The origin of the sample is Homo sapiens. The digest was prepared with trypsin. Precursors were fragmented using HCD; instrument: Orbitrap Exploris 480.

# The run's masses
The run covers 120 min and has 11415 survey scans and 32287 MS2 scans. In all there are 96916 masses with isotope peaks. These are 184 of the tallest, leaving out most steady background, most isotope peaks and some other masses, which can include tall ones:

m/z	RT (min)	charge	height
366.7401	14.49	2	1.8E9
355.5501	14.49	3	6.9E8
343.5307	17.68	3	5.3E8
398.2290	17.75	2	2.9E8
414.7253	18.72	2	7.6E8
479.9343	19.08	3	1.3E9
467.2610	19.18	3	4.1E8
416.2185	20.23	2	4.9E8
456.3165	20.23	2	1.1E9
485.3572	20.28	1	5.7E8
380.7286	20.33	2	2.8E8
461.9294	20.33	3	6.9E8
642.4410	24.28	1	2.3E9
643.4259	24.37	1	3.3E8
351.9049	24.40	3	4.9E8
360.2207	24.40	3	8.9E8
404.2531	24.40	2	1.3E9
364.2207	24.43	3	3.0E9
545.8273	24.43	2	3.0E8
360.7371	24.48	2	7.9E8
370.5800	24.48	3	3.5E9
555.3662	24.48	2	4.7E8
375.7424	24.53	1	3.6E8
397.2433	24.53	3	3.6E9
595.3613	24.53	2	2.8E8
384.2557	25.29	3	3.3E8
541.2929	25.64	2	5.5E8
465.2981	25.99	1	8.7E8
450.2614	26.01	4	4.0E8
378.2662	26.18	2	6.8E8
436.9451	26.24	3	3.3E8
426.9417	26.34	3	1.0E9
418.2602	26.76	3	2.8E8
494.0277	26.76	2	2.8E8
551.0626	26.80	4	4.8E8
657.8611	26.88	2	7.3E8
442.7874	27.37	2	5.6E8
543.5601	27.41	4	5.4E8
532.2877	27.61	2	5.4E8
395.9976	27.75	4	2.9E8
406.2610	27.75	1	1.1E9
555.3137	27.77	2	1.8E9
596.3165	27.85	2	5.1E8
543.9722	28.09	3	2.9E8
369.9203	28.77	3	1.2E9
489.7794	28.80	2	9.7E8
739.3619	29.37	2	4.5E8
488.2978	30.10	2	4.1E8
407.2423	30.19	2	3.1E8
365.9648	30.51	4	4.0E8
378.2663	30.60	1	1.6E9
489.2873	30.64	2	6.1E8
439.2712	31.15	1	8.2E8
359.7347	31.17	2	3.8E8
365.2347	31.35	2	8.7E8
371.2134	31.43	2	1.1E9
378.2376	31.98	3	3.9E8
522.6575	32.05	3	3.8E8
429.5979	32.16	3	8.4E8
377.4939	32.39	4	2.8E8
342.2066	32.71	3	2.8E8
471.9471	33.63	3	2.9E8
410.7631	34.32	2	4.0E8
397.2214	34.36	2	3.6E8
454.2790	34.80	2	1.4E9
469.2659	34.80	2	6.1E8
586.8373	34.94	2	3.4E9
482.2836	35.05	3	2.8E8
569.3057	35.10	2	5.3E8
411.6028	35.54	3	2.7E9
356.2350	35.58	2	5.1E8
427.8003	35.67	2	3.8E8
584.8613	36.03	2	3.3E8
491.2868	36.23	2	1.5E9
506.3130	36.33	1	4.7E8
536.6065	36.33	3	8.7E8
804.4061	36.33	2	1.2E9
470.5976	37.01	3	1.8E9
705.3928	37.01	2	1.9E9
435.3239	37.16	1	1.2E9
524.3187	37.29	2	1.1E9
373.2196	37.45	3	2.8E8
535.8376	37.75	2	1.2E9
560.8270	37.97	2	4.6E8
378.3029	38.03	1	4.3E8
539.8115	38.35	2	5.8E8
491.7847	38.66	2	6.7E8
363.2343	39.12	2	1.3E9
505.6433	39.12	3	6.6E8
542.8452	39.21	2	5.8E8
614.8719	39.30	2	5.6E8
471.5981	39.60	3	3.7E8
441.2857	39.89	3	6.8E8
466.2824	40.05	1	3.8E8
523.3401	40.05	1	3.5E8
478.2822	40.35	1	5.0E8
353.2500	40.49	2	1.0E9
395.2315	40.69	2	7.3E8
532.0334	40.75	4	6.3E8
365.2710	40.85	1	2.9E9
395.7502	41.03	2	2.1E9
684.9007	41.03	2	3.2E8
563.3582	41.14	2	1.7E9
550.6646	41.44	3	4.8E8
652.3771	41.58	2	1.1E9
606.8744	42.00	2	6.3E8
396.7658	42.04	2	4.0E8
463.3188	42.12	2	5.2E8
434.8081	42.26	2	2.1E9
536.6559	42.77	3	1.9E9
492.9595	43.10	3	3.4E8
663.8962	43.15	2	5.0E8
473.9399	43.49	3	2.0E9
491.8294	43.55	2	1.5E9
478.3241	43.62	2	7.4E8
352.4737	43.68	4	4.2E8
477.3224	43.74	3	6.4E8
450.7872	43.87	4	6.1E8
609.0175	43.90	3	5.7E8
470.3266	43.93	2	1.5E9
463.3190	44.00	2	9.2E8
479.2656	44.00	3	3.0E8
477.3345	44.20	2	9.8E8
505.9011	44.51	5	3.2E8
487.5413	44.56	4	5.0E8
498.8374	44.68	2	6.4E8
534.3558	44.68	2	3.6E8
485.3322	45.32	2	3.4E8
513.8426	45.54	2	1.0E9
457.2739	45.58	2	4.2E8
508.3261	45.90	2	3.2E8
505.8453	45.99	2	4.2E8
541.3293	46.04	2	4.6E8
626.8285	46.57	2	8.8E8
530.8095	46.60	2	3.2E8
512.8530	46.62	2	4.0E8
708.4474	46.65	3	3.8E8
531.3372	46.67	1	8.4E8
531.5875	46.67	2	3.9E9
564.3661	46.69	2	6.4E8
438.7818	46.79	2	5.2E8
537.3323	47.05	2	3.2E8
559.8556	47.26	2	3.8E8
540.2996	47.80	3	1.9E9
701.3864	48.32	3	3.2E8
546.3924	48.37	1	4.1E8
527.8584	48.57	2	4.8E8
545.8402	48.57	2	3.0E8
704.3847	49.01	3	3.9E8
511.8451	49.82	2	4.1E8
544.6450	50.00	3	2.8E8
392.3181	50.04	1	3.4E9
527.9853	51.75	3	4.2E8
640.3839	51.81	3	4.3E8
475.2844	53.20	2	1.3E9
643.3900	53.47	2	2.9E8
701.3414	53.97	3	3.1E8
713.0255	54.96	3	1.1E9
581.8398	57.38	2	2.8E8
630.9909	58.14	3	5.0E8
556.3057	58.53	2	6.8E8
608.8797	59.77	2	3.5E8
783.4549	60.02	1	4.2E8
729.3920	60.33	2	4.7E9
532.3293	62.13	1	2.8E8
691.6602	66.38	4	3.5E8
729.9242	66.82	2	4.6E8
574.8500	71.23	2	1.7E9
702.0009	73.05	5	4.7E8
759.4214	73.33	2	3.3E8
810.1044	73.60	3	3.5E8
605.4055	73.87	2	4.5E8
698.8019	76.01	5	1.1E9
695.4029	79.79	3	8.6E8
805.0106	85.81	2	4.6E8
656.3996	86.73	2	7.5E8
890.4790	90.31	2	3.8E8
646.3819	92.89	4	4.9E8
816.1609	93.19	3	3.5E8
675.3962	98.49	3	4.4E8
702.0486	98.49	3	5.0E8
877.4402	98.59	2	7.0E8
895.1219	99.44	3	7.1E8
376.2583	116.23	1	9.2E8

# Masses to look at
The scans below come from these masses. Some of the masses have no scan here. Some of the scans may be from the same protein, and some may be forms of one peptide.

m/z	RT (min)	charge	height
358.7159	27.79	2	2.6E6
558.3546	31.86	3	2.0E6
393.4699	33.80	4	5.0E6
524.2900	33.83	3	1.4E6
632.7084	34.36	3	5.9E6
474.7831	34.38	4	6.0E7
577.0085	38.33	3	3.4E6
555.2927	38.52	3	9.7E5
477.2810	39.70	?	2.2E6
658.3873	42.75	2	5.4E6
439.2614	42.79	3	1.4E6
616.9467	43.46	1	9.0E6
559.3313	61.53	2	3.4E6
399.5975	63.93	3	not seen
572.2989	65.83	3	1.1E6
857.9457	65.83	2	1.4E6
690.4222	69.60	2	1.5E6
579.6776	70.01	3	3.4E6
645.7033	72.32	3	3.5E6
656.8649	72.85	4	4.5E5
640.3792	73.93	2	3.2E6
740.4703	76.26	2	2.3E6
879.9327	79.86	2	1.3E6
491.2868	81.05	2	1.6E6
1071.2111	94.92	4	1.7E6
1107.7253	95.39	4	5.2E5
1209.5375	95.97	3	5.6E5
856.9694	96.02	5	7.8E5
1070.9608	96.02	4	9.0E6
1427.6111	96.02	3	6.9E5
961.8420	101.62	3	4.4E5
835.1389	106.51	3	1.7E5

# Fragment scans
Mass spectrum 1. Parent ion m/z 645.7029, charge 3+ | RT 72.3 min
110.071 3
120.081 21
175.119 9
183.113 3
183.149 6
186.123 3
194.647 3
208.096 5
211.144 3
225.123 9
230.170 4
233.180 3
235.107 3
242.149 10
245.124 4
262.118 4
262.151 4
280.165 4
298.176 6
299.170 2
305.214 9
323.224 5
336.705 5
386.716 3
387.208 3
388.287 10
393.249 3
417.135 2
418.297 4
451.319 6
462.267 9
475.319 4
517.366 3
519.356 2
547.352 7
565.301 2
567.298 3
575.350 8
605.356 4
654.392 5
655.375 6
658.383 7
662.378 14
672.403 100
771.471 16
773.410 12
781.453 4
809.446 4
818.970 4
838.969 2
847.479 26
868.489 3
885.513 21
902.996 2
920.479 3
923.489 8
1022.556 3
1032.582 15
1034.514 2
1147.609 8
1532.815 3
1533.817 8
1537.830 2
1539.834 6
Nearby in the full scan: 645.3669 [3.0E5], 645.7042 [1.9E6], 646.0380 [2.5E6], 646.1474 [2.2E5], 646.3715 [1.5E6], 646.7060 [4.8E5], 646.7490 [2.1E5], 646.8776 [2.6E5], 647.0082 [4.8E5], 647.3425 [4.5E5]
Matches:
#1 LQGGK[+304.2071]DFNVPLSISR [secure]
Peaks accounted for: {"672.403": "y6", "847.479": "y13^2", "885.513": "y8", "120.081": "immonium F", "771.471": "y7", "1032.582": "y9", "662.378": "int(GGK[+304.2071]D)", "242.149": "b2", "305.214": "tag ion", "462.267": "y4", "175.119": "y1", "225.123": "b2-NH3", "575.350": "y5", "1147.609": "y10", "547.352": "int(GGK[+304.2071])", "298.176": "int(PLS)", "183.149": "int(PL-CO)", "655.375": "y6-NH3", "654.392": "y6-H2O", "336.705": "y6^2", "809.446": "int(K[+304.2071]DFN)", "781.453": "y11-H2O^2", "262.151": "y2", "262.118": "int(FN)", "245.124": "y2-NH3", "818.970": "y12^2", "605.356": "int(GK[+304.2071]D)", "280.165": "int(PLS-H2O)", "868.489": "y8-NH3", "211.144": "int(PL)", "565.301": "y10-H2O^2", "902.996": "y14-NH3^2", "838.969": "y13-NH3^2", "299.170": "b3"}

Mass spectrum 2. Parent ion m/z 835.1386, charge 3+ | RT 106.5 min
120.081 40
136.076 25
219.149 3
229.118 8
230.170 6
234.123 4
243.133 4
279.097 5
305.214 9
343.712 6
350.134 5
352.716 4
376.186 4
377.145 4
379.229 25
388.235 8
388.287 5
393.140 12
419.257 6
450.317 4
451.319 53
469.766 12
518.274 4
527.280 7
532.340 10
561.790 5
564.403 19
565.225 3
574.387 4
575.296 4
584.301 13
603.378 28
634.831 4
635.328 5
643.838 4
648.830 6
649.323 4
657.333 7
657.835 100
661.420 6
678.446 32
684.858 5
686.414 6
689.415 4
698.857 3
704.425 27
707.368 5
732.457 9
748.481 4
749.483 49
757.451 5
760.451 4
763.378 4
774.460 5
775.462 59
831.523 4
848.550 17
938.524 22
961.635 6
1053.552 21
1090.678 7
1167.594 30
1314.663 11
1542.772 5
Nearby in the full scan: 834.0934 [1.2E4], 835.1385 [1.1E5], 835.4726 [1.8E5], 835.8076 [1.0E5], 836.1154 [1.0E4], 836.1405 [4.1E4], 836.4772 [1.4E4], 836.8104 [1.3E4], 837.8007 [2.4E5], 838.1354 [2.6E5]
Matches:
#1 [+304.2071]-NLATAYDNFVELVANLK[+304.2071] [secure]
Peaks accounted for: {"775.462": "b5", "451.319": "y1", "749.483": "y4", "120.081": "immonium F", "678.446": "y3", "1167.594": "b8", "603.378": "b3", "704.425": "b4", "136.076": "immonium Y", "938.524": "b6", "1053.552": "b7", "564.403": "y2", "848.550": "y5", "393.140": "int(YDN)", "1314.663": "b9", "532.340": "b2", "305.214": "tag ion", "732.457": "y4-NH3", "229.118": "int(VE)", "1090.678": "y7", "686.414": "b4-H2O", "661.420": "y3-NH3", "961.635": "y6", "419.257": "b1", "757.451": "b5-H2O", "1542.772": "b11", "350.134": "int(AYD)", "279.097": "int(YD)", "376.186": "int(FVE)", "831.523": "y5-NH3", "377.145": "int(DNF)", "243.133": "int(EL)"}

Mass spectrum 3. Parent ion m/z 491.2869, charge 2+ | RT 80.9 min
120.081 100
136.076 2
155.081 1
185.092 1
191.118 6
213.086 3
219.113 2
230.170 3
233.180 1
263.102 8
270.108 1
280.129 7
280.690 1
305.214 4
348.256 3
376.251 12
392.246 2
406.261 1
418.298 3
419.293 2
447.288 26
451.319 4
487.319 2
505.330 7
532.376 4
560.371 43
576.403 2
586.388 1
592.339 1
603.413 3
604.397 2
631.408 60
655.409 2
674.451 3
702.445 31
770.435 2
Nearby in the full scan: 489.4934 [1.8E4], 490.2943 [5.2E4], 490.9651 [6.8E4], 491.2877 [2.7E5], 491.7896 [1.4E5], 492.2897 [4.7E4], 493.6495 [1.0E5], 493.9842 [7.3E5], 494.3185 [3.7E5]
Matches:
#1 [+304.2071]-AALAAFN [probable]
Peaks accounted for: {"120.081": "immonium F", "631.408": "b4", "560.371": "b3", "702.445": "b5", "447.288": "b2", "376.251": "b1", "263.102": "y2-NH3", "280.129": "y2", "191.118": "int(AF-CO)", "532.376": "a3", "305.214": "tag ion", "674.451": "a5", "603.413": "a4", "348.256": "a1", "219.113": "int(AF)", "419.293": "a2"}

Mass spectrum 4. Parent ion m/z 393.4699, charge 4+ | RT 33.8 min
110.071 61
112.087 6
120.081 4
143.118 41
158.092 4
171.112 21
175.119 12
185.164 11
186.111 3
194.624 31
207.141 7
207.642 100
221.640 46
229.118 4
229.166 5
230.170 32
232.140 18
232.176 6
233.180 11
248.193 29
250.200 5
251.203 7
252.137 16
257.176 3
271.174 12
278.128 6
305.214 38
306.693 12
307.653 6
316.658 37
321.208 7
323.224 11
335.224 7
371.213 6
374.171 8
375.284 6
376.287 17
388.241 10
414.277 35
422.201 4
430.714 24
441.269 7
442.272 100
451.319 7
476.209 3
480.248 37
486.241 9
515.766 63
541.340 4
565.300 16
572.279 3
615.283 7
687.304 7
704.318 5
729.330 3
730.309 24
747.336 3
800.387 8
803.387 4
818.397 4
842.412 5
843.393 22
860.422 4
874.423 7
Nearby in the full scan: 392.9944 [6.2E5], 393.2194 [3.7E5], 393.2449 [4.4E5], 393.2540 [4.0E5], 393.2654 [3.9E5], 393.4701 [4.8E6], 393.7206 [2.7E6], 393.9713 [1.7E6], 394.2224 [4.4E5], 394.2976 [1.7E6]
Matches:
#1 [+304.2071]-HVAVLDEDRGR [secure]
Peaks accounted for: {"442.272": "b1", "515.766": "y9^2", "110.071": "immonium H", "221.640": "b1^2", "143.118": "int(VA-CO)", "305.214": "tag ion", "316.658": "y5^2", "480.248": "y8^2", "414.277": "a1", "194.624": "y3^2", "730.309": "y6-NH3", "430.714": "y7^2", "843.393": "y7-NH3", "171.112": "int(VA)", "232.140": "y2", "565.300": "y10^2", "252.137": "y4^2", "306.693": "b3^2", "175.119": "y1", "271.174": "b2^2", "388.241": "y3", "486.241": "y4-NH3", "374.171": "y6^2", "615.283": "y5-NH3", "371.213": "y3-NH3", "112.087": "immonium R-NH3", "307.653": "y5-H2O^2", "842.412": "y7-H2O", "541.340": "b2", "860.422": "y7", "229.118": "int(LD)", "158.092": "y1-NH3", "422.201": "y7-NH3^2", "747.336": "y6", "729.330": "y6-H2O", "186.111": "y3-NH3^2"}

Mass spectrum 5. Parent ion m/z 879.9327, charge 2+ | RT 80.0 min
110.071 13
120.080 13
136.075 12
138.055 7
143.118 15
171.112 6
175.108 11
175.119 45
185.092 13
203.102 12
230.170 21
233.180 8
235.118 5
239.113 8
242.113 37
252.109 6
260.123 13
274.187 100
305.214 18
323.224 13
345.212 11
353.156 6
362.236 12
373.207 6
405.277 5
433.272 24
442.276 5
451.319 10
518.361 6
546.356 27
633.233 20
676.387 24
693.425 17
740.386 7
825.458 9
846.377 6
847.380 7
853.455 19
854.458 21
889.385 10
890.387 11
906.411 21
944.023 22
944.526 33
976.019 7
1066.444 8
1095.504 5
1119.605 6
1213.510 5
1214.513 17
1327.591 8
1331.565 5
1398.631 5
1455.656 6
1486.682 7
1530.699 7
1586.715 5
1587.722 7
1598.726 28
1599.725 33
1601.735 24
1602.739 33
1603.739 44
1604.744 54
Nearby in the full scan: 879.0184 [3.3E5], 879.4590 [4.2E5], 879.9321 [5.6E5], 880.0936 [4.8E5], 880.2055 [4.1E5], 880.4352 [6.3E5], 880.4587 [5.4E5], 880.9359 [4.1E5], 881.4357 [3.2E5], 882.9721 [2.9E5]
Matches:
#1 [+304.2071]-GAIFC[+57.0215]PPC[+57.0215]YDVR [secure]
Peaks accounted for: {"274.187": "y2", "175.119": "y1", "546.356": "b3", "433.272": "b2", "906.411": "y7", "854.458": "b5 13C", "633.233": "int(PPC[+57.0215]YD)", "853.455": "b5", "305.214": "tag ion", "693.425": "b4", "120.080": "immonium F", "362.236": "b1", "136.075": "immonium Y", "890.387": "y7-NH3 13C", "889.385": "y7-NH3", "825.458": "a5", "1066.444": "y8", "518.361": "a3", "1213.510": "y9", "405.277": "a2"}

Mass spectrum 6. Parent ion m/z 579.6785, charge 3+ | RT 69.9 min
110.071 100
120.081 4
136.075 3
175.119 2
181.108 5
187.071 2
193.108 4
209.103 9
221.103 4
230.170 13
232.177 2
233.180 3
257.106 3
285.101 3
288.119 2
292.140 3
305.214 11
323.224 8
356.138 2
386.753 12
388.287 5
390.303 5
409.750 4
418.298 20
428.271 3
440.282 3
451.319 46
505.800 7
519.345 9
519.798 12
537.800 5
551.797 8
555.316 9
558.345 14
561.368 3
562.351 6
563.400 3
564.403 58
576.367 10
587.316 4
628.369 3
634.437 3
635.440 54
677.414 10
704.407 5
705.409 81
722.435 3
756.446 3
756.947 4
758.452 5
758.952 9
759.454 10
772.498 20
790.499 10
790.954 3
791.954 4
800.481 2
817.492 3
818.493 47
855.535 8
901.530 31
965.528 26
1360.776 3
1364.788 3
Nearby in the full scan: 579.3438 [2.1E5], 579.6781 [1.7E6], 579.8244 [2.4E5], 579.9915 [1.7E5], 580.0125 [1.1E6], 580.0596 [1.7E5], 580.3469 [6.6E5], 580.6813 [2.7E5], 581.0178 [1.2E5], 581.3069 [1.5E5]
Matches:
#1 [+304.2071]-ITGEIM[+15.9949]HALK[+304.2071] [secure]
Peaks accounted for: {"110.071": "immonium H", "705.409": "b4", "564.403": "y2", "635.440": "y3", "818.493": "b5", "451.319": "y1", "901.530": "b6-CH4SO", "965.528": "b6", "772.498": "y4", "418.298": "b1", "558.345": "precursor-CH4SO^3", "386.753": "y4^2", "305.214": "tag ion", "790.499": "a5", "576.367": "b3", "677.414": "a4", "519.345": "b2", "209.103": "int(HA)", "855.535": "y5-CH4SO", "551.797": "b7^2", "181.108": "int(HA-CO)", "390.303": "a1", "587.316": "b8^2", "285.101": "int(M[+15.9949]H)", "257.106": "int(M[+15.9949]H-CO)", "288.119": "int(TGE)", "356.138": "int(M[+15.9949]HA)", "800.481": "b5-H2O", "187.071": "int(GE)"}

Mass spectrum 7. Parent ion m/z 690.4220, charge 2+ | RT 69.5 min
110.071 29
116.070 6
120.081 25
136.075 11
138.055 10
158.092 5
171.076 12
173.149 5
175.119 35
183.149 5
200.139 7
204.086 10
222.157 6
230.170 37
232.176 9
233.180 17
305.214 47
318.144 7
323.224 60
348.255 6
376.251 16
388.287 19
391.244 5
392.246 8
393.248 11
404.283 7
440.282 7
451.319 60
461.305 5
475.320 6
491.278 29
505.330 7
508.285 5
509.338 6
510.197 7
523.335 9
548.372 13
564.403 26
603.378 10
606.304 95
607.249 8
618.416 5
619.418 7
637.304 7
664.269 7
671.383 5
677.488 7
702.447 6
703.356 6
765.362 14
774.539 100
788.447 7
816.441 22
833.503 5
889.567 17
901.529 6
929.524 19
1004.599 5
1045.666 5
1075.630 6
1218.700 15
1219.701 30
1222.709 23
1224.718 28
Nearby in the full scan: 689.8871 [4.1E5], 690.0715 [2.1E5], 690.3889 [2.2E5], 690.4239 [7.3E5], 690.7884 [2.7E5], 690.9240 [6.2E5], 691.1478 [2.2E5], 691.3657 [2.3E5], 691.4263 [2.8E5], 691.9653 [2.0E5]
Matches:
#1 [+304.2071]-ADDPLLK[+304.2071] [uncertain]
#2 [+304.2071]-ADDPIIK[+304.2071] [uncertain]
These differ only by I and L, which have the same mass.
Fragments explained for the first candidate: {"774.539": "y4", "606.304": "b3", "451.319": "y1", "305.214": "tag ion", "491.278": "b2", "564.403": "y2", "816.441": "b5", "929.524": "b6", "889.567": "y5", "376.251": "b1", "788.447": "a5", "677.488": "y3", "348.255": "a1", "901.529": "a6", "703.356": "b4", "1004.599": "y6"}

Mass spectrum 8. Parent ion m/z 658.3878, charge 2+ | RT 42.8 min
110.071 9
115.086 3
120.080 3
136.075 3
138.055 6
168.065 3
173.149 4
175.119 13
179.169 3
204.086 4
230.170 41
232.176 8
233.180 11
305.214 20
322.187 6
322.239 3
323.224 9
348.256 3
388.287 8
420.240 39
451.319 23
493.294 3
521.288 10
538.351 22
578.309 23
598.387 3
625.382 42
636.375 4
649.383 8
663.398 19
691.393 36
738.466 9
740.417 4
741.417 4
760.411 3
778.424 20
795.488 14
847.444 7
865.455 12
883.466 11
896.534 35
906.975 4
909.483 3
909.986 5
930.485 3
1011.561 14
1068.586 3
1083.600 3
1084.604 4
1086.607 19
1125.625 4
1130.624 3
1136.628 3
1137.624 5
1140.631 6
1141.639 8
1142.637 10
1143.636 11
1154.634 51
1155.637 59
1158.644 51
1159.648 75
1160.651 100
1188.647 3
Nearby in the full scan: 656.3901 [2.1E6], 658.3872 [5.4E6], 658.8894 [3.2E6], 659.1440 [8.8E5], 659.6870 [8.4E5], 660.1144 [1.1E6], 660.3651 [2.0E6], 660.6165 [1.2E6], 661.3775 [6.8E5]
Matches:
#1 [+304.2071]-DTGISSK[+304.2071] [secure]
Peaks accounted for: {"625.382": "y3", "420.240": "b1", "691.393": "b4", "896.534": "y6", "451.319": "y1", "578.309": "b3", "538.351": "y2", "778.424": "b5", "305.214": "tag ion", "663.398": "a4", "795.488": "y5", "865.455": "b6", "521.288": "b2", "738.466": "y4", "649.383": "precursor-H2O^2", "847.444": "b6-H2O", "760.411": "b5-H2O", "493.294": "a2"}

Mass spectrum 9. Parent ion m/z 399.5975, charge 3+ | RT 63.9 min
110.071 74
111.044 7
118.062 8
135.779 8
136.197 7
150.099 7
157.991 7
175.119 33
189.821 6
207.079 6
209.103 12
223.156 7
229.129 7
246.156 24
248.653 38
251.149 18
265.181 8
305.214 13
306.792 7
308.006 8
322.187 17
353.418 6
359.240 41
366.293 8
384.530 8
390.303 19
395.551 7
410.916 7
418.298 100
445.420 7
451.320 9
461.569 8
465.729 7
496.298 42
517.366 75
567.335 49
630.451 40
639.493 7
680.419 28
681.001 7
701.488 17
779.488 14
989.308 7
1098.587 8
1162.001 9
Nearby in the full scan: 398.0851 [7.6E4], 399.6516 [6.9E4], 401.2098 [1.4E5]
Matches:
#1 [+304.2071]-LVLAHLAR [secure]
Peaks accounted for: {"418.298": "b1", "517.366": "b2", "110.071": "immonium H", "567.335": "y5", "496.298": "y4", "359.240": "y3", "630.451": "b3", "248.653": "y4^2", "175.119": "y1", "680.419": "y6", "246.156": "y2", "390.303": "a1", "251.149": "int(HL)", "701.488": "b4", "322.187": "int(LAH)", "779.488": "y7", "305.214": "tag ion", "209.103": "int(AH)", "223.156": "int(HL-CO)", "229.129": "y2-NH3"}

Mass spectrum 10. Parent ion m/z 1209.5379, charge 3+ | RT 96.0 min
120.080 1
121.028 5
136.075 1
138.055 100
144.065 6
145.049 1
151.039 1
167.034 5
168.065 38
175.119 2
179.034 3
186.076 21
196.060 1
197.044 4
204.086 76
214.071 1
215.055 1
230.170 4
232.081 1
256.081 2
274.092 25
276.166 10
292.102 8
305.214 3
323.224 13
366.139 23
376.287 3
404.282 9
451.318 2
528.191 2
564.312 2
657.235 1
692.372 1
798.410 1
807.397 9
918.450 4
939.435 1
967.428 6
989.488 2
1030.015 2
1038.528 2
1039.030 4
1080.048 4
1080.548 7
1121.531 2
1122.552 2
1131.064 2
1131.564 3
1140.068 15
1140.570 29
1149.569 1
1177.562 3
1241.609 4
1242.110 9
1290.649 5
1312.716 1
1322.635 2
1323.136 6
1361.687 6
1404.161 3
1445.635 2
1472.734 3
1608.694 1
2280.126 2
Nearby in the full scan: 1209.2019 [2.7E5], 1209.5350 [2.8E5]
Matches:
#1 [+304.2071]-VC[+57.0215]QDC[+57.0215]PLLAPLN[+1548.5448]DTR with an M+2 precursor [probable]
Peaks accounted for: {"138.055": "HexNAc fragment oxonium", "204.086": "HexNAc oxonium", "168.065": "HexNAc-2H2O oxonium", "1140.570": "Y1^2 13C", "274.092": "NeuAc-H2O oxonium", "366.139": "HexHexNAc oxonium", "186.076": "HexNAc-H2O oxonium", "1140.068": "Y1^2", "276.166": "y2", "1242.110": "Y2^2 13C", "807.397": "b4", "404.282": "b1", "292.102": "NeuAc oxonium", "144.065": "HexNAc fragment oxonium", "1323.136": "Y3^2 13C", "967.428": "b5", "1361.687": "b9", "1290.649": "b8", "1039.030": "Y0^2 13C", "1241.609": "Y2^2", "1177.562": "b7", "305.214": "tag ion", "376.287": "a1", "175.119": "y1", "564.312": "b2", "1322.635": "Y3^2", "1038.528": "Y0^2", "528.191": "Hex2HexNAc oxonium", "692.372": "b3", "1149.569": "a7", "939.435": "a5", "657.235": "HexHexNAcNeuAc oxonium"}

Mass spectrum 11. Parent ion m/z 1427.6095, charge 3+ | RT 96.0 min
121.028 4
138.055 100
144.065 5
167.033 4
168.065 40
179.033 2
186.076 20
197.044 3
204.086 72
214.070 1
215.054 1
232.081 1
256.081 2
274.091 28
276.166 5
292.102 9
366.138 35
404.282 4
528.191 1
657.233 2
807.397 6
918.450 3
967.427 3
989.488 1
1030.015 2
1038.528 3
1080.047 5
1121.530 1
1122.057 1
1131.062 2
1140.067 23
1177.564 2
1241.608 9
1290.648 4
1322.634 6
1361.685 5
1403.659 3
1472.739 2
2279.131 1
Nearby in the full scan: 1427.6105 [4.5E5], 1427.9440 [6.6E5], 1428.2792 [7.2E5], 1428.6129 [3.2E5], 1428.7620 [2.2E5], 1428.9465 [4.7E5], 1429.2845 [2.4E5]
Matches:
#1 [+304.2071]-VC[+57.0215]QDC[+57.0215]PLLAPLN[+2204.7724]DTR [probable]
Peaks accounted for: {"138.055": "HexNAc fragment oxonium", "204.086": "HexNAc oxonium", "168.065": "HexNAc-2H2O oxonium", "366.138": "HexHexNAc oxonium", "274.091": "NeuAc-H2O oxonium", "1140.067": "Y1^2", "186.076": "HexNAc-H2O oxonium", "292.102": "NeuAc oxonium", "1241.608": "Y2^2", "807.397": "b4", "1322.634": "Y3^2", "1361.685": "b9", "276.166": "y2", "144.065": "HexNAc fragment oxonium", "1290.648": "b8", "404.282": "b1", "967.427": "b5", "1038.528": "Y0^2", "1403.659": "Y4^2", "1177.564": "b7", "657.233": "HexHexNAcNeuAc oxonium", "528.191": "Hex2HexNAc oxonium", "2279.131": "Y1"}

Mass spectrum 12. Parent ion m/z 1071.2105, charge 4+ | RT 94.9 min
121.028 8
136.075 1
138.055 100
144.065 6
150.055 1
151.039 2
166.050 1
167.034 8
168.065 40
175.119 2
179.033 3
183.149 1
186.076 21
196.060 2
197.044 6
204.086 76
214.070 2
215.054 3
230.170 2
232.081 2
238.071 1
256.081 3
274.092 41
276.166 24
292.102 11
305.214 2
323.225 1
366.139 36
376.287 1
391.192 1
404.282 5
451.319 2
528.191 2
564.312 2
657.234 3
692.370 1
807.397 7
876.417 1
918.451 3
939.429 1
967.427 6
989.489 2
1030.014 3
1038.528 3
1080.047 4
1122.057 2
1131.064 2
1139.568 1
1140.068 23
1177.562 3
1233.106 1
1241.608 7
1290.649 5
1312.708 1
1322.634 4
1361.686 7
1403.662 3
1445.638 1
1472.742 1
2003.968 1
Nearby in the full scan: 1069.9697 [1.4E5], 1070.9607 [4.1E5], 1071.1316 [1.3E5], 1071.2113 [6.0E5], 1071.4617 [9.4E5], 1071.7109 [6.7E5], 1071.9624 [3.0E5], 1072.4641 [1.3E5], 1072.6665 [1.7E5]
Matches:
#1 [+304.2071]-VC[+57.0215]QDC[+57.0215]PLLAPLN[+2204.7724]DTR with an M+1 precursor [probable]
Peaks accounted for: {"138.055": "HexNAc fragment oxonium", "204.086": "HexNAc oxonium", "274.092": "NeuAc-H2O oxonium", "168.065": "HexNAc-2H2O oxonium", "366.139": "HexHexNAc oxonium", "276.166": "y2", "1140.068": "Y1^2", "186.076": "HexNAc-H2O oxonium", "292.102": "NeuAc oxonium", "1241.608": "Y2^2", "807.397": "b4", "1361.686": "b9", "144.065": "HexNAc fragment oxonium", "967.427": "b5", "1290.649": "b8", "404.282": "b1", "1322.634": "Y3^2", "1038.528": "Y0^2", "1177.562": "b7", "1403.662": "Y4^2", "657.234": "HexHexNAcNeuAc oxonium", "564.312": "b2", "175.119": "y1", "305.214": "tag ion", "528.191": "Hex2HexNAc oxonium", "391.192": "y3", "692.370": "b3", "376.287": "a1", "939.429": "a5"}

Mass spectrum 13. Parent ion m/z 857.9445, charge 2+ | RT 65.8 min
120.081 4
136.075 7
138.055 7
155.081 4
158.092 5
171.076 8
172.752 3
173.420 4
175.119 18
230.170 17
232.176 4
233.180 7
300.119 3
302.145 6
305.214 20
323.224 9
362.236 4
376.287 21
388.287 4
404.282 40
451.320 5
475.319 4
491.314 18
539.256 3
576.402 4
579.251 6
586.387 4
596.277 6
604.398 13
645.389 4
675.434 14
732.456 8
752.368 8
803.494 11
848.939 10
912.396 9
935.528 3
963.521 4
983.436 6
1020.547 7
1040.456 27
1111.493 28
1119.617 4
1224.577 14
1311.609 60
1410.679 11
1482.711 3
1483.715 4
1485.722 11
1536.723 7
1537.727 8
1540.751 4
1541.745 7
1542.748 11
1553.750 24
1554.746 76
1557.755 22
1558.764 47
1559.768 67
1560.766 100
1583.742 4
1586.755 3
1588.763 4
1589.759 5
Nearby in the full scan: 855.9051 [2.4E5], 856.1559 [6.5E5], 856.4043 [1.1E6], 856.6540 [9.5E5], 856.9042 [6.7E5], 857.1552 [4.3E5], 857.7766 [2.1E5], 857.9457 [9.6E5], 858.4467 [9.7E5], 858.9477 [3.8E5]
Matches:
#1 [+304.2071]-VSLAGAC[+57.0215]GVGGYGSR [secure]
Peaks accounted for: {"1311.609": "y14", "404.282": "b1", "1111.493": "y12", "1040.456": "y11", "376.287": "a1", "305.214": "tag ion", "491.314": "b2", "175.119": "y1", "675.434": "b4", "1224.577": "y13", "604.398": "b3", "803.494": "b6", "848.939": "precursor-H2O^2", "912.396": "y9", "732.456": "b5", "752.368": "y8", "136.075": "immonium Y", "1020.547": "b8", "579.251": "y6-NH3", "596.277": "y6", "983.436": "y10", "302.145": "y3-NH3", "158.092": "y1-NH3", "963.521": "b7", "1119.617": "b9", "576.402": "a3", "586.387": "b3-H2O", "935.528": "a7", "539.256": "y5"}

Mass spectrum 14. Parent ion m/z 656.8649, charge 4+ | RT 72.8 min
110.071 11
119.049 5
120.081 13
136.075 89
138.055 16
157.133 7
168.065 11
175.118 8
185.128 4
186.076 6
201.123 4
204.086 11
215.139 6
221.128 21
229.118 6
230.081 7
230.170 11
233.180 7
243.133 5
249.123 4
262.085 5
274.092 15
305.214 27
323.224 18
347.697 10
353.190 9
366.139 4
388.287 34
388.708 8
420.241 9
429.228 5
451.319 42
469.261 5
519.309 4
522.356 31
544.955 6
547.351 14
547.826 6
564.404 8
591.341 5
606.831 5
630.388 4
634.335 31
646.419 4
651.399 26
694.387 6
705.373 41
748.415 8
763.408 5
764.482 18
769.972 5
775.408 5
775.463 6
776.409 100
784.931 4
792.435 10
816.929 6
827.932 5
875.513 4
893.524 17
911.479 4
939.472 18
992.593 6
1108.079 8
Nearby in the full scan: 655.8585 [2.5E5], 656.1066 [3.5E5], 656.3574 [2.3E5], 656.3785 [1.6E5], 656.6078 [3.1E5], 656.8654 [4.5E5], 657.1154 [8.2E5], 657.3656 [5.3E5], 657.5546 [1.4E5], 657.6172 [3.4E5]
Matches:
#1 [+304.2071]-DVDAAYM[+15.9949]NK[+304.2071]VELEAK[+304.2071] [secure]
Peaks accounted for: {"776.409": "b5", "136.075": "immonium Y", "451.319": "y1", "705.373": "b4", "522.356": "y2", "634.335": "b3", "305.214": "tag ion", "651.399": "y3", "939.472": "b6", "764.482": "y4", "893.524": "y5", "547.351": "int(NK[+304.2071])", "420.241": "b1", "748.415": "a5", "694.387": "int(M[+15.9949]NK[+304.2071])", "992.593": "y6", "229.118": "int(VE)", "816.929": "b9^2", "215.139": "int(EL-CO)", "775.463": "int(NK[+304.2071]VE)", "769.972": "y8^2", "243.133": "int(EL)", "262.085": "int(M[+15.9949]N)", "911.479": "a6", "646.419": "int(NK[+304.2071]V)", "519.309": "b2", "201.123": "int(VE-CO)", "875.513": "y5-H2O"}

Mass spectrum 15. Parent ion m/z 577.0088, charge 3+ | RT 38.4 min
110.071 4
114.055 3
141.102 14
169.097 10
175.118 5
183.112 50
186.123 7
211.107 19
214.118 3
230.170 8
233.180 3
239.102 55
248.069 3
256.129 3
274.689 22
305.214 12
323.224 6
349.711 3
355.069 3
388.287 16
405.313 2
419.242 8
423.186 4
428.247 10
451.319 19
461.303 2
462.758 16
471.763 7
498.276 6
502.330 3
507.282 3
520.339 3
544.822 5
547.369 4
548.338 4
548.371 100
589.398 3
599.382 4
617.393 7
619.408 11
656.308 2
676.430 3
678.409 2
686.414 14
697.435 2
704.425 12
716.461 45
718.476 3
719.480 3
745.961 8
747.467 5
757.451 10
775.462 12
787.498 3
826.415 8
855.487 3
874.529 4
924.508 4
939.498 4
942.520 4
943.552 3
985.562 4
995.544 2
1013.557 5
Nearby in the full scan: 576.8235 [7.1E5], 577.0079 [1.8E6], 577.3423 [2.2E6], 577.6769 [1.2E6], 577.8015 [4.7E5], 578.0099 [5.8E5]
Matches:
#1 [+42.0106]-PDPAK[+304.2071]SAPAPK[+304.2071] [secure]
Peaks accounted for: {"548.371": "y2", "716.461": "y4", "274.689": "y2^2", "451.319": "y1", "462.758": "b6-H2O^2", "141.102": "int(PA-CO)", "305.214": "tag ion", "619.408": "y3", "169.097": "int(PA)", "428.247": "b5^2", "419.242": "b5-H2O^2", "471.763": "b6^2", "498.276": "b7-H2O^2", "1013.557": "b7", "942.520": "b6", "423.186": "b4", "874.529": "y6", "924.508": "b6-H2O", "985.562": "a7", "855.487": "b5", "787.498": "y5", "520.339": "int(K[+304.2071]S)", "502.330": "int(K[+304.2071]S-H2O)", "507.282": "b7^2", "256.129": "int(SAP)", "995.544": "b7-H2O"}

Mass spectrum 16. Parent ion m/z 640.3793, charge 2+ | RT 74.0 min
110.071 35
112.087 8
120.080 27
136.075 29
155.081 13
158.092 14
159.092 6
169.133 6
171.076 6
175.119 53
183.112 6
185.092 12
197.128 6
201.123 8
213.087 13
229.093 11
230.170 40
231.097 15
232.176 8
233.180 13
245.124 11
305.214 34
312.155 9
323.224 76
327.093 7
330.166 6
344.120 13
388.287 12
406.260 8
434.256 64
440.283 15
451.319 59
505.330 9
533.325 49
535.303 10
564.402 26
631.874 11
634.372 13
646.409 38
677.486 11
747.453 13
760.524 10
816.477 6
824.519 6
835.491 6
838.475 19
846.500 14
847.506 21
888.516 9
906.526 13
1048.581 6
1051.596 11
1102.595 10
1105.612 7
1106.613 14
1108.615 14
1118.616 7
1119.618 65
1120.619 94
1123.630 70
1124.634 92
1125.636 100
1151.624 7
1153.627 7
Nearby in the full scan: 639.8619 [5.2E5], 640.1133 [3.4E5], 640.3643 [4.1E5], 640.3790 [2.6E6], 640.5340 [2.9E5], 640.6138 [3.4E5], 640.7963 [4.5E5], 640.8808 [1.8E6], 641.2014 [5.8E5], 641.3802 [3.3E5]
Matches:
#1 [+304.2071]-ETVLSALSR [secure]
Peaks accounted for: {"434.256": "b1", "175.119": "y1", "305.214": "tag ion", "158.092": "y1-NH3", "846.500": "y8", "634.372": "b3", "747.453": "b4", "245.124": "y2-NH3", "535.303": "b2", "406.260": "a1", "112.087": "immonium R-NH3", "816.477": "b5-H2O"}

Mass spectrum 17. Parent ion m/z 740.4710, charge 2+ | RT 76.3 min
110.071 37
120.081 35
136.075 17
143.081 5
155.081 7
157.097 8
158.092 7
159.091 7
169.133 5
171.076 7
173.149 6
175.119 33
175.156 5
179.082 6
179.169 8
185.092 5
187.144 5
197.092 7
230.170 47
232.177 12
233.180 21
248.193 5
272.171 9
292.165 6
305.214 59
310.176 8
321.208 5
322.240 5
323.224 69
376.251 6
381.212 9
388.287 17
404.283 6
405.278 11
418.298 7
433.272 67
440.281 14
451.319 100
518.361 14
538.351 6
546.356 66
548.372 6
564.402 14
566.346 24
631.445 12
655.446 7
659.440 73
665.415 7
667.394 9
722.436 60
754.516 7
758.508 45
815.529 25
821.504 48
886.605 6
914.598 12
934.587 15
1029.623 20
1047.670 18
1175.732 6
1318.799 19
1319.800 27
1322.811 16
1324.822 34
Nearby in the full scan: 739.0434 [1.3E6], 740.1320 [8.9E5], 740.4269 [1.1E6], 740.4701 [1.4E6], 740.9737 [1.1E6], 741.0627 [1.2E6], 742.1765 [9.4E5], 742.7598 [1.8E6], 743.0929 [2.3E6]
Matches:
#1 [+304.2071]-QLIVGVN[+0.9840]K[+304.2071] [favoured]
#2 [+304.2071]-QILVGVN[+0.9840]K[+304.2071] [outside chance]
These differ only by I and L, which have the same mass.
Fragments explained for the first candidate: {"451.319": "y1", "659.440": "b3", "433.272": "b1", "546.356": "b2", "722.436": "y4", "305.214": "tag ion", "821.504": "y5", "758.508": "b4", "815.529": "b5", "566.346": "y2", "1029.623": "b7", "1047.670": "y7", "934.587": "y6", "518.361": "a2", "631.445": "a3", "914.598": "b6", "405.278": "a1", "157.097": "int(VG)", "665.415": "y3", "886.605": "a6"}

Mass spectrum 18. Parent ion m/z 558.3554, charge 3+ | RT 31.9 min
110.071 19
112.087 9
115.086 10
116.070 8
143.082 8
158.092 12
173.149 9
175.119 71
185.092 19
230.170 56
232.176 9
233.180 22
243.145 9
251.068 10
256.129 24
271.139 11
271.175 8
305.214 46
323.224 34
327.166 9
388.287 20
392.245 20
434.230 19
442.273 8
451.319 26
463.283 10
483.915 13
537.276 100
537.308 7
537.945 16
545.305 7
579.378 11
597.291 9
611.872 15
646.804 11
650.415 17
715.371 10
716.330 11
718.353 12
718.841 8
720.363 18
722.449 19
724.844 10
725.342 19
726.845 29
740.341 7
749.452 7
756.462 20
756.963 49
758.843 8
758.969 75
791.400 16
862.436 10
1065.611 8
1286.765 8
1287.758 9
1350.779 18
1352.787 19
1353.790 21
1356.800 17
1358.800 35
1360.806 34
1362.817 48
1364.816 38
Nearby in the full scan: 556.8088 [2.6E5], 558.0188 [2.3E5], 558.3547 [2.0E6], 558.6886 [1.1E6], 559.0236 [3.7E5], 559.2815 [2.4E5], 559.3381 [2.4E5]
Matches:
#1 [+304.2071]-SAQK[+304.2071]AQK[+304.2071] [probable]
Peaks accounted for: {"305.214": "tag ion", "451.319": "y1", "392.245": "b1", "650.415": "y3", "611.872": "b6^2", "579.378": "y2", "463.283": "b2"}

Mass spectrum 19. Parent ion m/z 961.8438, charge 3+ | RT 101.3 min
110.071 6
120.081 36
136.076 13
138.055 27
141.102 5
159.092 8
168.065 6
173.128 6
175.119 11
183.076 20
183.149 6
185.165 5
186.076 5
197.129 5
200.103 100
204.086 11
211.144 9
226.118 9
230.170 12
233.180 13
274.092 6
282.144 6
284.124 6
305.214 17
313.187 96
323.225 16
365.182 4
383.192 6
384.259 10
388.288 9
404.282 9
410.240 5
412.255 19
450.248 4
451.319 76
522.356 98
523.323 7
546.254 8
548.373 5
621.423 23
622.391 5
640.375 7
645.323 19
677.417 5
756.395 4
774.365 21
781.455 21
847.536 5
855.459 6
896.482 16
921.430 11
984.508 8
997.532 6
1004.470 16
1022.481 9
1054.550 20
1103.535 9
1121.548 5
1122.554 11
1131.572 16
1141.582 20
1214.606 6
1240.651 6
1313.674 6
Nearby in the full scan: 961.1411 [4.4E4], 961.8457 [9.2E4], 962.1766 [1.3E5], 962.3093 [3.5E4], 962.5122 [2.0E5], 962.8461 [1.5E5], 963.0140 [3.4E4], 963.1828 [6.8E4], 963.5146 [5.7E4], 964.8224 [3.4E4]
Matches:
#1 AQLVPLPPSTYVEFTVSGTDC[+57.0215]VAK[+304.2071] [secure]
Peaks accounted for: {"200.103": "b2", "522.356": "y2", "313.187": "b3", "451.319": "y1", "120.081": "immonium F", "621.423": "y3", "781.455": "y4", "1141.582": "y8", "1054.550": "y7", "183.076": "b2-NH3", "412.255": "b4", "645.323": "int(PPSTYV)", "305.214": "tag ion", "896.482": "y5", "1131.572": "y18^2", "136.076": "immonium Y", "1122.554": "y18-H2O^2", "384.259": "a4", "211.144": "int(PL)", "546.254": "int(PPSTY)", "997.532": "y6", "383.192": "int(PPST)", "183.149": "int(PL-CO)", "282.144": "int(PPS)", "1240.651": "y9", "622.391": "b6", "197.129": "int(VP)"}

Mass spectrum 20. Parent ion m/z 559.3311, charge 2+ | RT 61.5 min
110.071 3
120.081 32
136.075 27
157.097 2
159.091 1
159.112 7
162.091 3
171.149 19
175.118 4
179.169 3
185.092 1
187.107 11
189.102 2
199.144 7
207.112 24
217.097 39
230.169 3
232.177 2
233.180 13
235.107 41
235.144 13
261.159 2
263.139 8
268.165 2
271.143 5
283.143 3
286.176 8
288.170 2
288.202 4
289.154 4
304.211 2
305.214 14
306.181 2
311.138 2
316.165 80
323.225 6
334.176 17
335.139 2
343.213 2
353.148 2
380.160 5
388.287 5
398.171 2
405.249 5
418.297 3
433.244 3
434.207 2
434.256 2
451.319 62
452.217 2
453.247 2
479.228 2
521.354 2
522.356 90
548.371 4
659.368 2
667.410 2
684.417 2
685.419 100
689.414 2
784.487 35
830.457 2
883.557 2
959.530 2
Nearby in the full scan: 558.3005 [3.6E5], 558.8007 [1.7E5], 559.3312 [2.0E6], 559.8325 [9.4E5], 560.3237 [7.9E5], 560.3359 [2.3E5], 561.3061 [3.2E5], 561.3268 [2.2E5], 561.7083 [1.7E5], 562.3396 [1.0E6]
Matches:
#1 FSVVYAK[+304.2071] [secure]
Peaks accounted for: {"685.419": "y3", "522.356": "y2", "316.165": "b3-H2O", "451.319": "y1", "235.107": "b2", "217.097": "b2-H2O", "784.487": "y4", "120.081": "immonium F", "136.075": "immonium Y", "207.112": "a2", "171.149": "int(VV-CO)", "334.176": "b3", "305.214": "tag ion", "235.144": "int(VY-CO)", "187.107": "int(SV)", "286.176": "int(SVV)", "263.139": "int(VY)", "199.144": "int(VV)", "159.112": "int(SV-CO)", "405.249": "a4", "433.244": "b4", "306.181": "a3", "883.557": "y5", "268.165": "int(SVV-H2O)", "667.410": "y3-H2O"}

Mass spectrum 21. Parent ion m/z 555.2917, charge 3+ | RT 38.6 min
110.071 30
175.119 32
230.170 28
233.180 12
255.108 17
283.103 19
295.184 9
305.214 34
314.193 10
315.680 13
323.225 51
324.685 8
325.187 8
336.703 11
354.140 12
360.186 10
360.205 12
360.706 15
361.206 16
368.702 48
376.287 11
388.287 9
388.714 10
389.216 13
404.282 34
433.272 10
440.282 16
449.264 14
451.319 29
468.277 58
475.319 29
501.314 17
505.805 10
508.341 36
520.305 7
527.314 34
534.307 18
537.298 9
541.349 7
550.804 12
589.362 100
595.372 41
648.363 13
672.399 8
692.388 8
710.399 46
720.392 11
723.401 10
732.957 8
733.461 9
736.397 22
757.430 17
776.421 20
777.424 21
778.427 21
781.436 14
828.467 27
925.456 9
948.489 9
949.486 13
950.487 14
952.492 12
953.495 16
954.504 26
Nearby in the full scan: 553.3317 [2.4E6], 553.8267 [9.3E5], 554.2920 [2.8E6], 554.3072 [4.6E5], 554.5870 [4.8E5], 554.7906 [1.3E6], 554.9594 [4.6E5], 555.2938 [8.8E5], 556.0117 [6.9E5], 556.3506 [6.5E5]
Matches:
#1 [+304.2071]-VANM[+15.9949]M[+15.9949]ADSGK[+304.2071] [secure]
Peaks accounted for: {"589.362": "b3", "710.399": "y4", "595.372": "y3", "508.341": "y2", "305.214": "tag ion", "404.282": "b1", "475.319": "b2", "451.319": "y1", "736.397": "b4", "781.436": "y5", "376.287": "a1", "692.388": "y4-H2O", "672.399": "b4-CH4SO"}

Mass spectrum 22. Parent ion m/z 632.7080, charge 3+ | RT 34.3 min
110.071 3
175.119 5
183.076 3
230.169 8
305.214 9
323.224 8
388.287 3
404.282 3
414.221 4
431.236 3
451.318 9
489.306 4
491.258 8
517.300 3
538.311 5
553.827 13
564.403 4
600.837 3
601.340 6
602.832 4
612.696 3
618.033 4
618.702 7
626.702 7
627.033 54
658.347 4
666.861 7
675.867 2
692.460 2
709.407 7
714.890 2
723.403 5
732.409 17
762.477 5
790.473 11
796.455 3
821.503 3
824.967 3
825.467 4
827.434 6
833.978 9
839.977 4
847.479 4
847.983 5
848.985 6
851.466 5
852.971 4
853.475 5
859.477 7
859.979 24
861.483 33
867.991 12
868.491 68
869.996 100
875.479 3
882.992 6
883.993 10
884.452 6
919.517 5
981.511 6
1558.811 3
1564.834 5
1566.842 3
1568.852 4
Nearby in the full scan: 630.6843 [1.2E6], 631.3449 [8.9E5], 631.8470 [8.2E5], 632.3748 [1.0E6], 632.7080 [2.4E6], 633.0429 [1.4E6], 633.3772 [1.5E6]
Matches:
#1 [+304.2071]-VRTEEREQIK[+304.2071] [secure]
Peaks accounted for: {"627.033": "precursor-NH3^3", "553.827": "y6^2", "790.473": "b4", "451.318": "y1", "305.214": "tag ion", "626.702": "precursor-H2O^3", "666.861": "b8^2", "723.403": "b9^2", "762.477": "a4", "919.517": "b5", "538.311": "b6^2", "602.832": "b7^2", "658.347": "b8-NH3^2", "564.403": "y2", "489.306": "y5^2", "821.503": "y4", "404.282": "b1", "714.890": "b9-NH3^2", "692.460": "y3"}

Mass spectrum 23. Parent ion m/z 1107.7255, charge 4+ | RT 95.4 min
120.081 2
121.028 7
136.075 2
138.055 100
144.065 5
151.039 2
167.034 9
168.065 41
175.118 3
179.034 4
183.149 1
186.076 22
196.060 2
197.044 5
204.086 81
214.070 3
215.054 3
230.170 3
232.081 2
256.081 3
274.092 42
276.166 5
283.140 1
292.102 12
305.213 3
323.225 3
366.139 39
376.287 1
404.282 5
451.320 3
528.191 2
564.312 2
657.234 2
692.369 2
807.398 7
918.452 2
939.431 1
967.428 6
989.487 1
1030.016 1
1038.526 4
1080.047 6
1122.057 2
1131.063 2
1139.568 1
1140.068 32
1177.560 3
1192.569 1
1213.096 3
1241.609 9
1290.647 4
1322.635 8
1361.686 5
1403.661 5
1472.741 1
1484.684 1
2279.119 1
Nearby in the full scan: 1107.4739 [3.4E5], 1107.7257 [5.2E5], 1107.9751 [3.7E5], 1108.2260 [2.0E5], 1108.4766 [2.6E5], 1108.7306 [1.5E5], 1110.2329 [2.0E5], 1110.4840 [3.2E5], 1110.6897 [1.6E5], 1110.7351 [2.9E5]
Matches:
#1 [+304.2071]-VC[+57.0215]QDC[+57.0215]PLLAPLN[+2350.8304]DTR with an M+1 precursor [probable]
Peaks accounted for: {"138.055": "HexNAc fragment oxonium", "204.086": "HexNAc oxonium", "274.092": "NeuAc-H2O oxonium", "168.065": "HexNAc-2H2O oxonium", "366.139": "HexHexNAc oxonium", "1140.068": "Y1^2", "186.076": "HexNAc-H2O oxonium", "292.102": "NeuAc oxonium", "1241.609": "Y2^2", "1322.635": "Y3^2", "807.398": "b4", "967.428": "b5", "404.282": "b1", "1403.661": "Y4^2", "144.065": "HexNAc fragment oxonium", "276.166": "y2", "1361.686": "b9", "1290.647": "b8", "1038.526": "Y0^2", "305.213": "tag ion", "1213.096": "Y1+Fuc^2", "175.118": "y1", "1177.560": "b7", "528.191": "Hex2HexNAc oxonium", "657.234": "HexHexNAcNeuAc oxonium", "692.369": "b3", "564.312": "b2", "376.287": "a1", "1484.684": "Y5^2", "2279.119": "Y1", "939.431": "a5"}

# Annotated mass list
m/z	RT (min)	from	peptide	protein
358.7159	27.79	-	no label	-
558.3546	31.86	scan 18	[+304.2071]-SAQK[+304.2071]AQK[+304.2071]	EEF1A1 (or a close relative)
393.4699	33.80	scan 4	[+304.2071]-HVAVLDEDRGR	HK3
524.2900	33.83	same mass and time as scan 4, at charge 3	[+304.2071]-HVAVLDEDRGR	HK3
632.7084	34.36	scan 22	[+304.2071]-VRTEEREQIK[+304.2071]	KRT5 (or a close relative), a contaminant
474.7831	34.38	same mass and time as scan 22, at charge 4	[+304.2071]-VRTEEREQIK[+304.2071]	KRT5 (or a close relative), a contaminant
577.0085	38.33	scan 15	[+42.0106]-PDPAK[+304.2071]SAPAPK[+304.2071]	H2BC9 (or a close relative)
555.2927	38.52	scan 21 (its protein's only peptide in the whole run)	[+304.2071]-VANM[+15.9949]M[+15.9949]ADSGK[+304.2071]	PLBD1 (rests on one peptide)
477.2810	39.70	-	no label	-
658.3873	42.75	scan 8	[+304.2071]-DTGISSK[+304.2071]	H2BC9 (or a close relative)
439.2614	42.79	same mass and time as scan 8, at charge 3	[+304.2071]-DTGISSK[+304.2071]	H2BC9 (or a close relative)
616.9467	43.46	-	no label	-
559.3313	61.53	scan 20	FSVVYAK[+304.2071]	AHSG
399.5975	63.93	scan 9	[+304.2071]-LVLAHLAR	HK3
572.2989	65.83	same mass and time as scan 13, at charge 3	[+304.2071]-VSLAGAC[+57.0215]GVGGYGSR	KRT5 (or a close relative), a contaminant
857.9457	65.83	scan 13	[+304.2071]-VSLAGAC[+57.0215]GVGGYGSR	KRT5 (or a close relative), a contaminant
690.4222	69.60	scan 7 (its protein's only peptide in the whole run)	[+304.2071]-ADDPLLK[+304.2071] (I or L uncertain)	DCPS (or a close relative) (rests on one peptide)
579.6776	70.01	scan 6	[+304.2071]-ITGEIM[+15.9949]HALK[+304.2071]	PDLIM7
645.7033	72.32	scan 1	LQGGK[+304.2071]DFNVPLSISR	PDLIM7
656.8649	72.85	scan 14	[+304.2071]-DVDAAYM[+15.9949]NK[+304.2071]VELEAK[+304.2071]	KRT5 (or a close relative), a contaminant
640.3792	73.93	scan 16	[+304.2071]-ETVLSALSR	PDCD6IP
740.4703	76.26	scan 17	[+304.2071]-QLIVGVN[+0.9840]K[+304.2071] (I or L uncertain)	EEF1A1 (or a close relative)
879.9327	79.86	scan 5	[+304.2071]-GAIFC[+57.0215]PPC[+57.0215]YDVR	PDLIM7
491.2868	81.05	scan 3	[+304.2071]-AALAAFN	AHSG
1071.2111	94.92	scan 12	[+304.2071]-VC[+57.0215]QDC[+57.0215]PLLAPLN[+2204.7724]DTR with an M+1 precursor	AHSG
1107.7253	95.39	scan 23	[+304.2071]-VC[+57.0215]QDC[+57.0215]PLLAPLN[+2350.8304]DTR with an M+1 precursor	AHSG
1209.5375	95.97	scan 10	[+304.2071]-VC[+57.0215]QDC[+57.0215]PLLAPLN[+1548.5448]DTR with an M+2 precursor	AHSG
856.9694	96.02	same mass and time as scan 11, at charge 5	[+304.2071]-VC[+57.0215]QDC[+57.0215]PLLAPLN[+2204.7724]DTR	AHSG
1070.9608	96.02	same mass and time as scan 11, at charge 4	[+304.2071]-VC[+57.0215]QDC[+57.0215]PLLAPLN[+2204.7724]DTR	AHSG
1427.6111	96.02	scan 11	[+304.2071]-VC[+57.0215]QDC[+57.0215]PLLAPLN[+2204.7724]DTR	AHSG
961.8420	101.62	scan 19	AQLVPLPPSTYVEFTVSGTDC[+57.0215]VAK[+304.2071]	AHSG
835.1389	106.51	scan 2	[+304.2071]-NLATAYDNFVELVANLK[+304.2071]	PDCD6IP

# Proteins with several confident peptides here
- Scans 1, 5 and 6: 3 peptides of PDZ and LIM domain protein 7 (PDLIM7, Q9NR12). These scans cover residues 18-32, 325-336 and 348-357 of its 457 residues.
- Scans 2 and 16: 2 peptides of Programmed cell death 6-interacting protein (PDCD6IP, Q8WUM4). These scans cover residues 165-173 and 655-671 of its 868 residues.
- Scans 3, 10, 11, 12, 19, 20 and 23: 4 peptides of Alpha-2-HS-glycoprotein (AHSG, P02765). These scans cover residues 125-131, 145-159, 166-172 and 188-211 of its 367 residues.
- Scans 4 and 9: 2 peptides of Hexokinase-3 (HK3, P52790). These scans cover residues 257-267 and 321-328 of its 923 residues.
- Scans 8 and 15: 2 peptides of Histone H2B type 1-H (H2BC9, Q93079). These scans cover residues 2-12 and 52-58 of its 126 residues. Each could also come from a close relative.
- Scans 13, 14 and 22: 3 peptides of Keratin, type II cytoskeletal 5 (KRT5, P13647), a common contaminant. These scans cover residues 49-63, 164-173 and 278-292 of its 590 residues. 2 of the peptides could also come from a close relative.
- Scans 17 and 18: 2 peptides of Elongation factor 1-alpha 1 (EEF1A1, P68104). These scans cover residues 147-154 and 454-460 of its 462 residues. Each could also come from a close relative.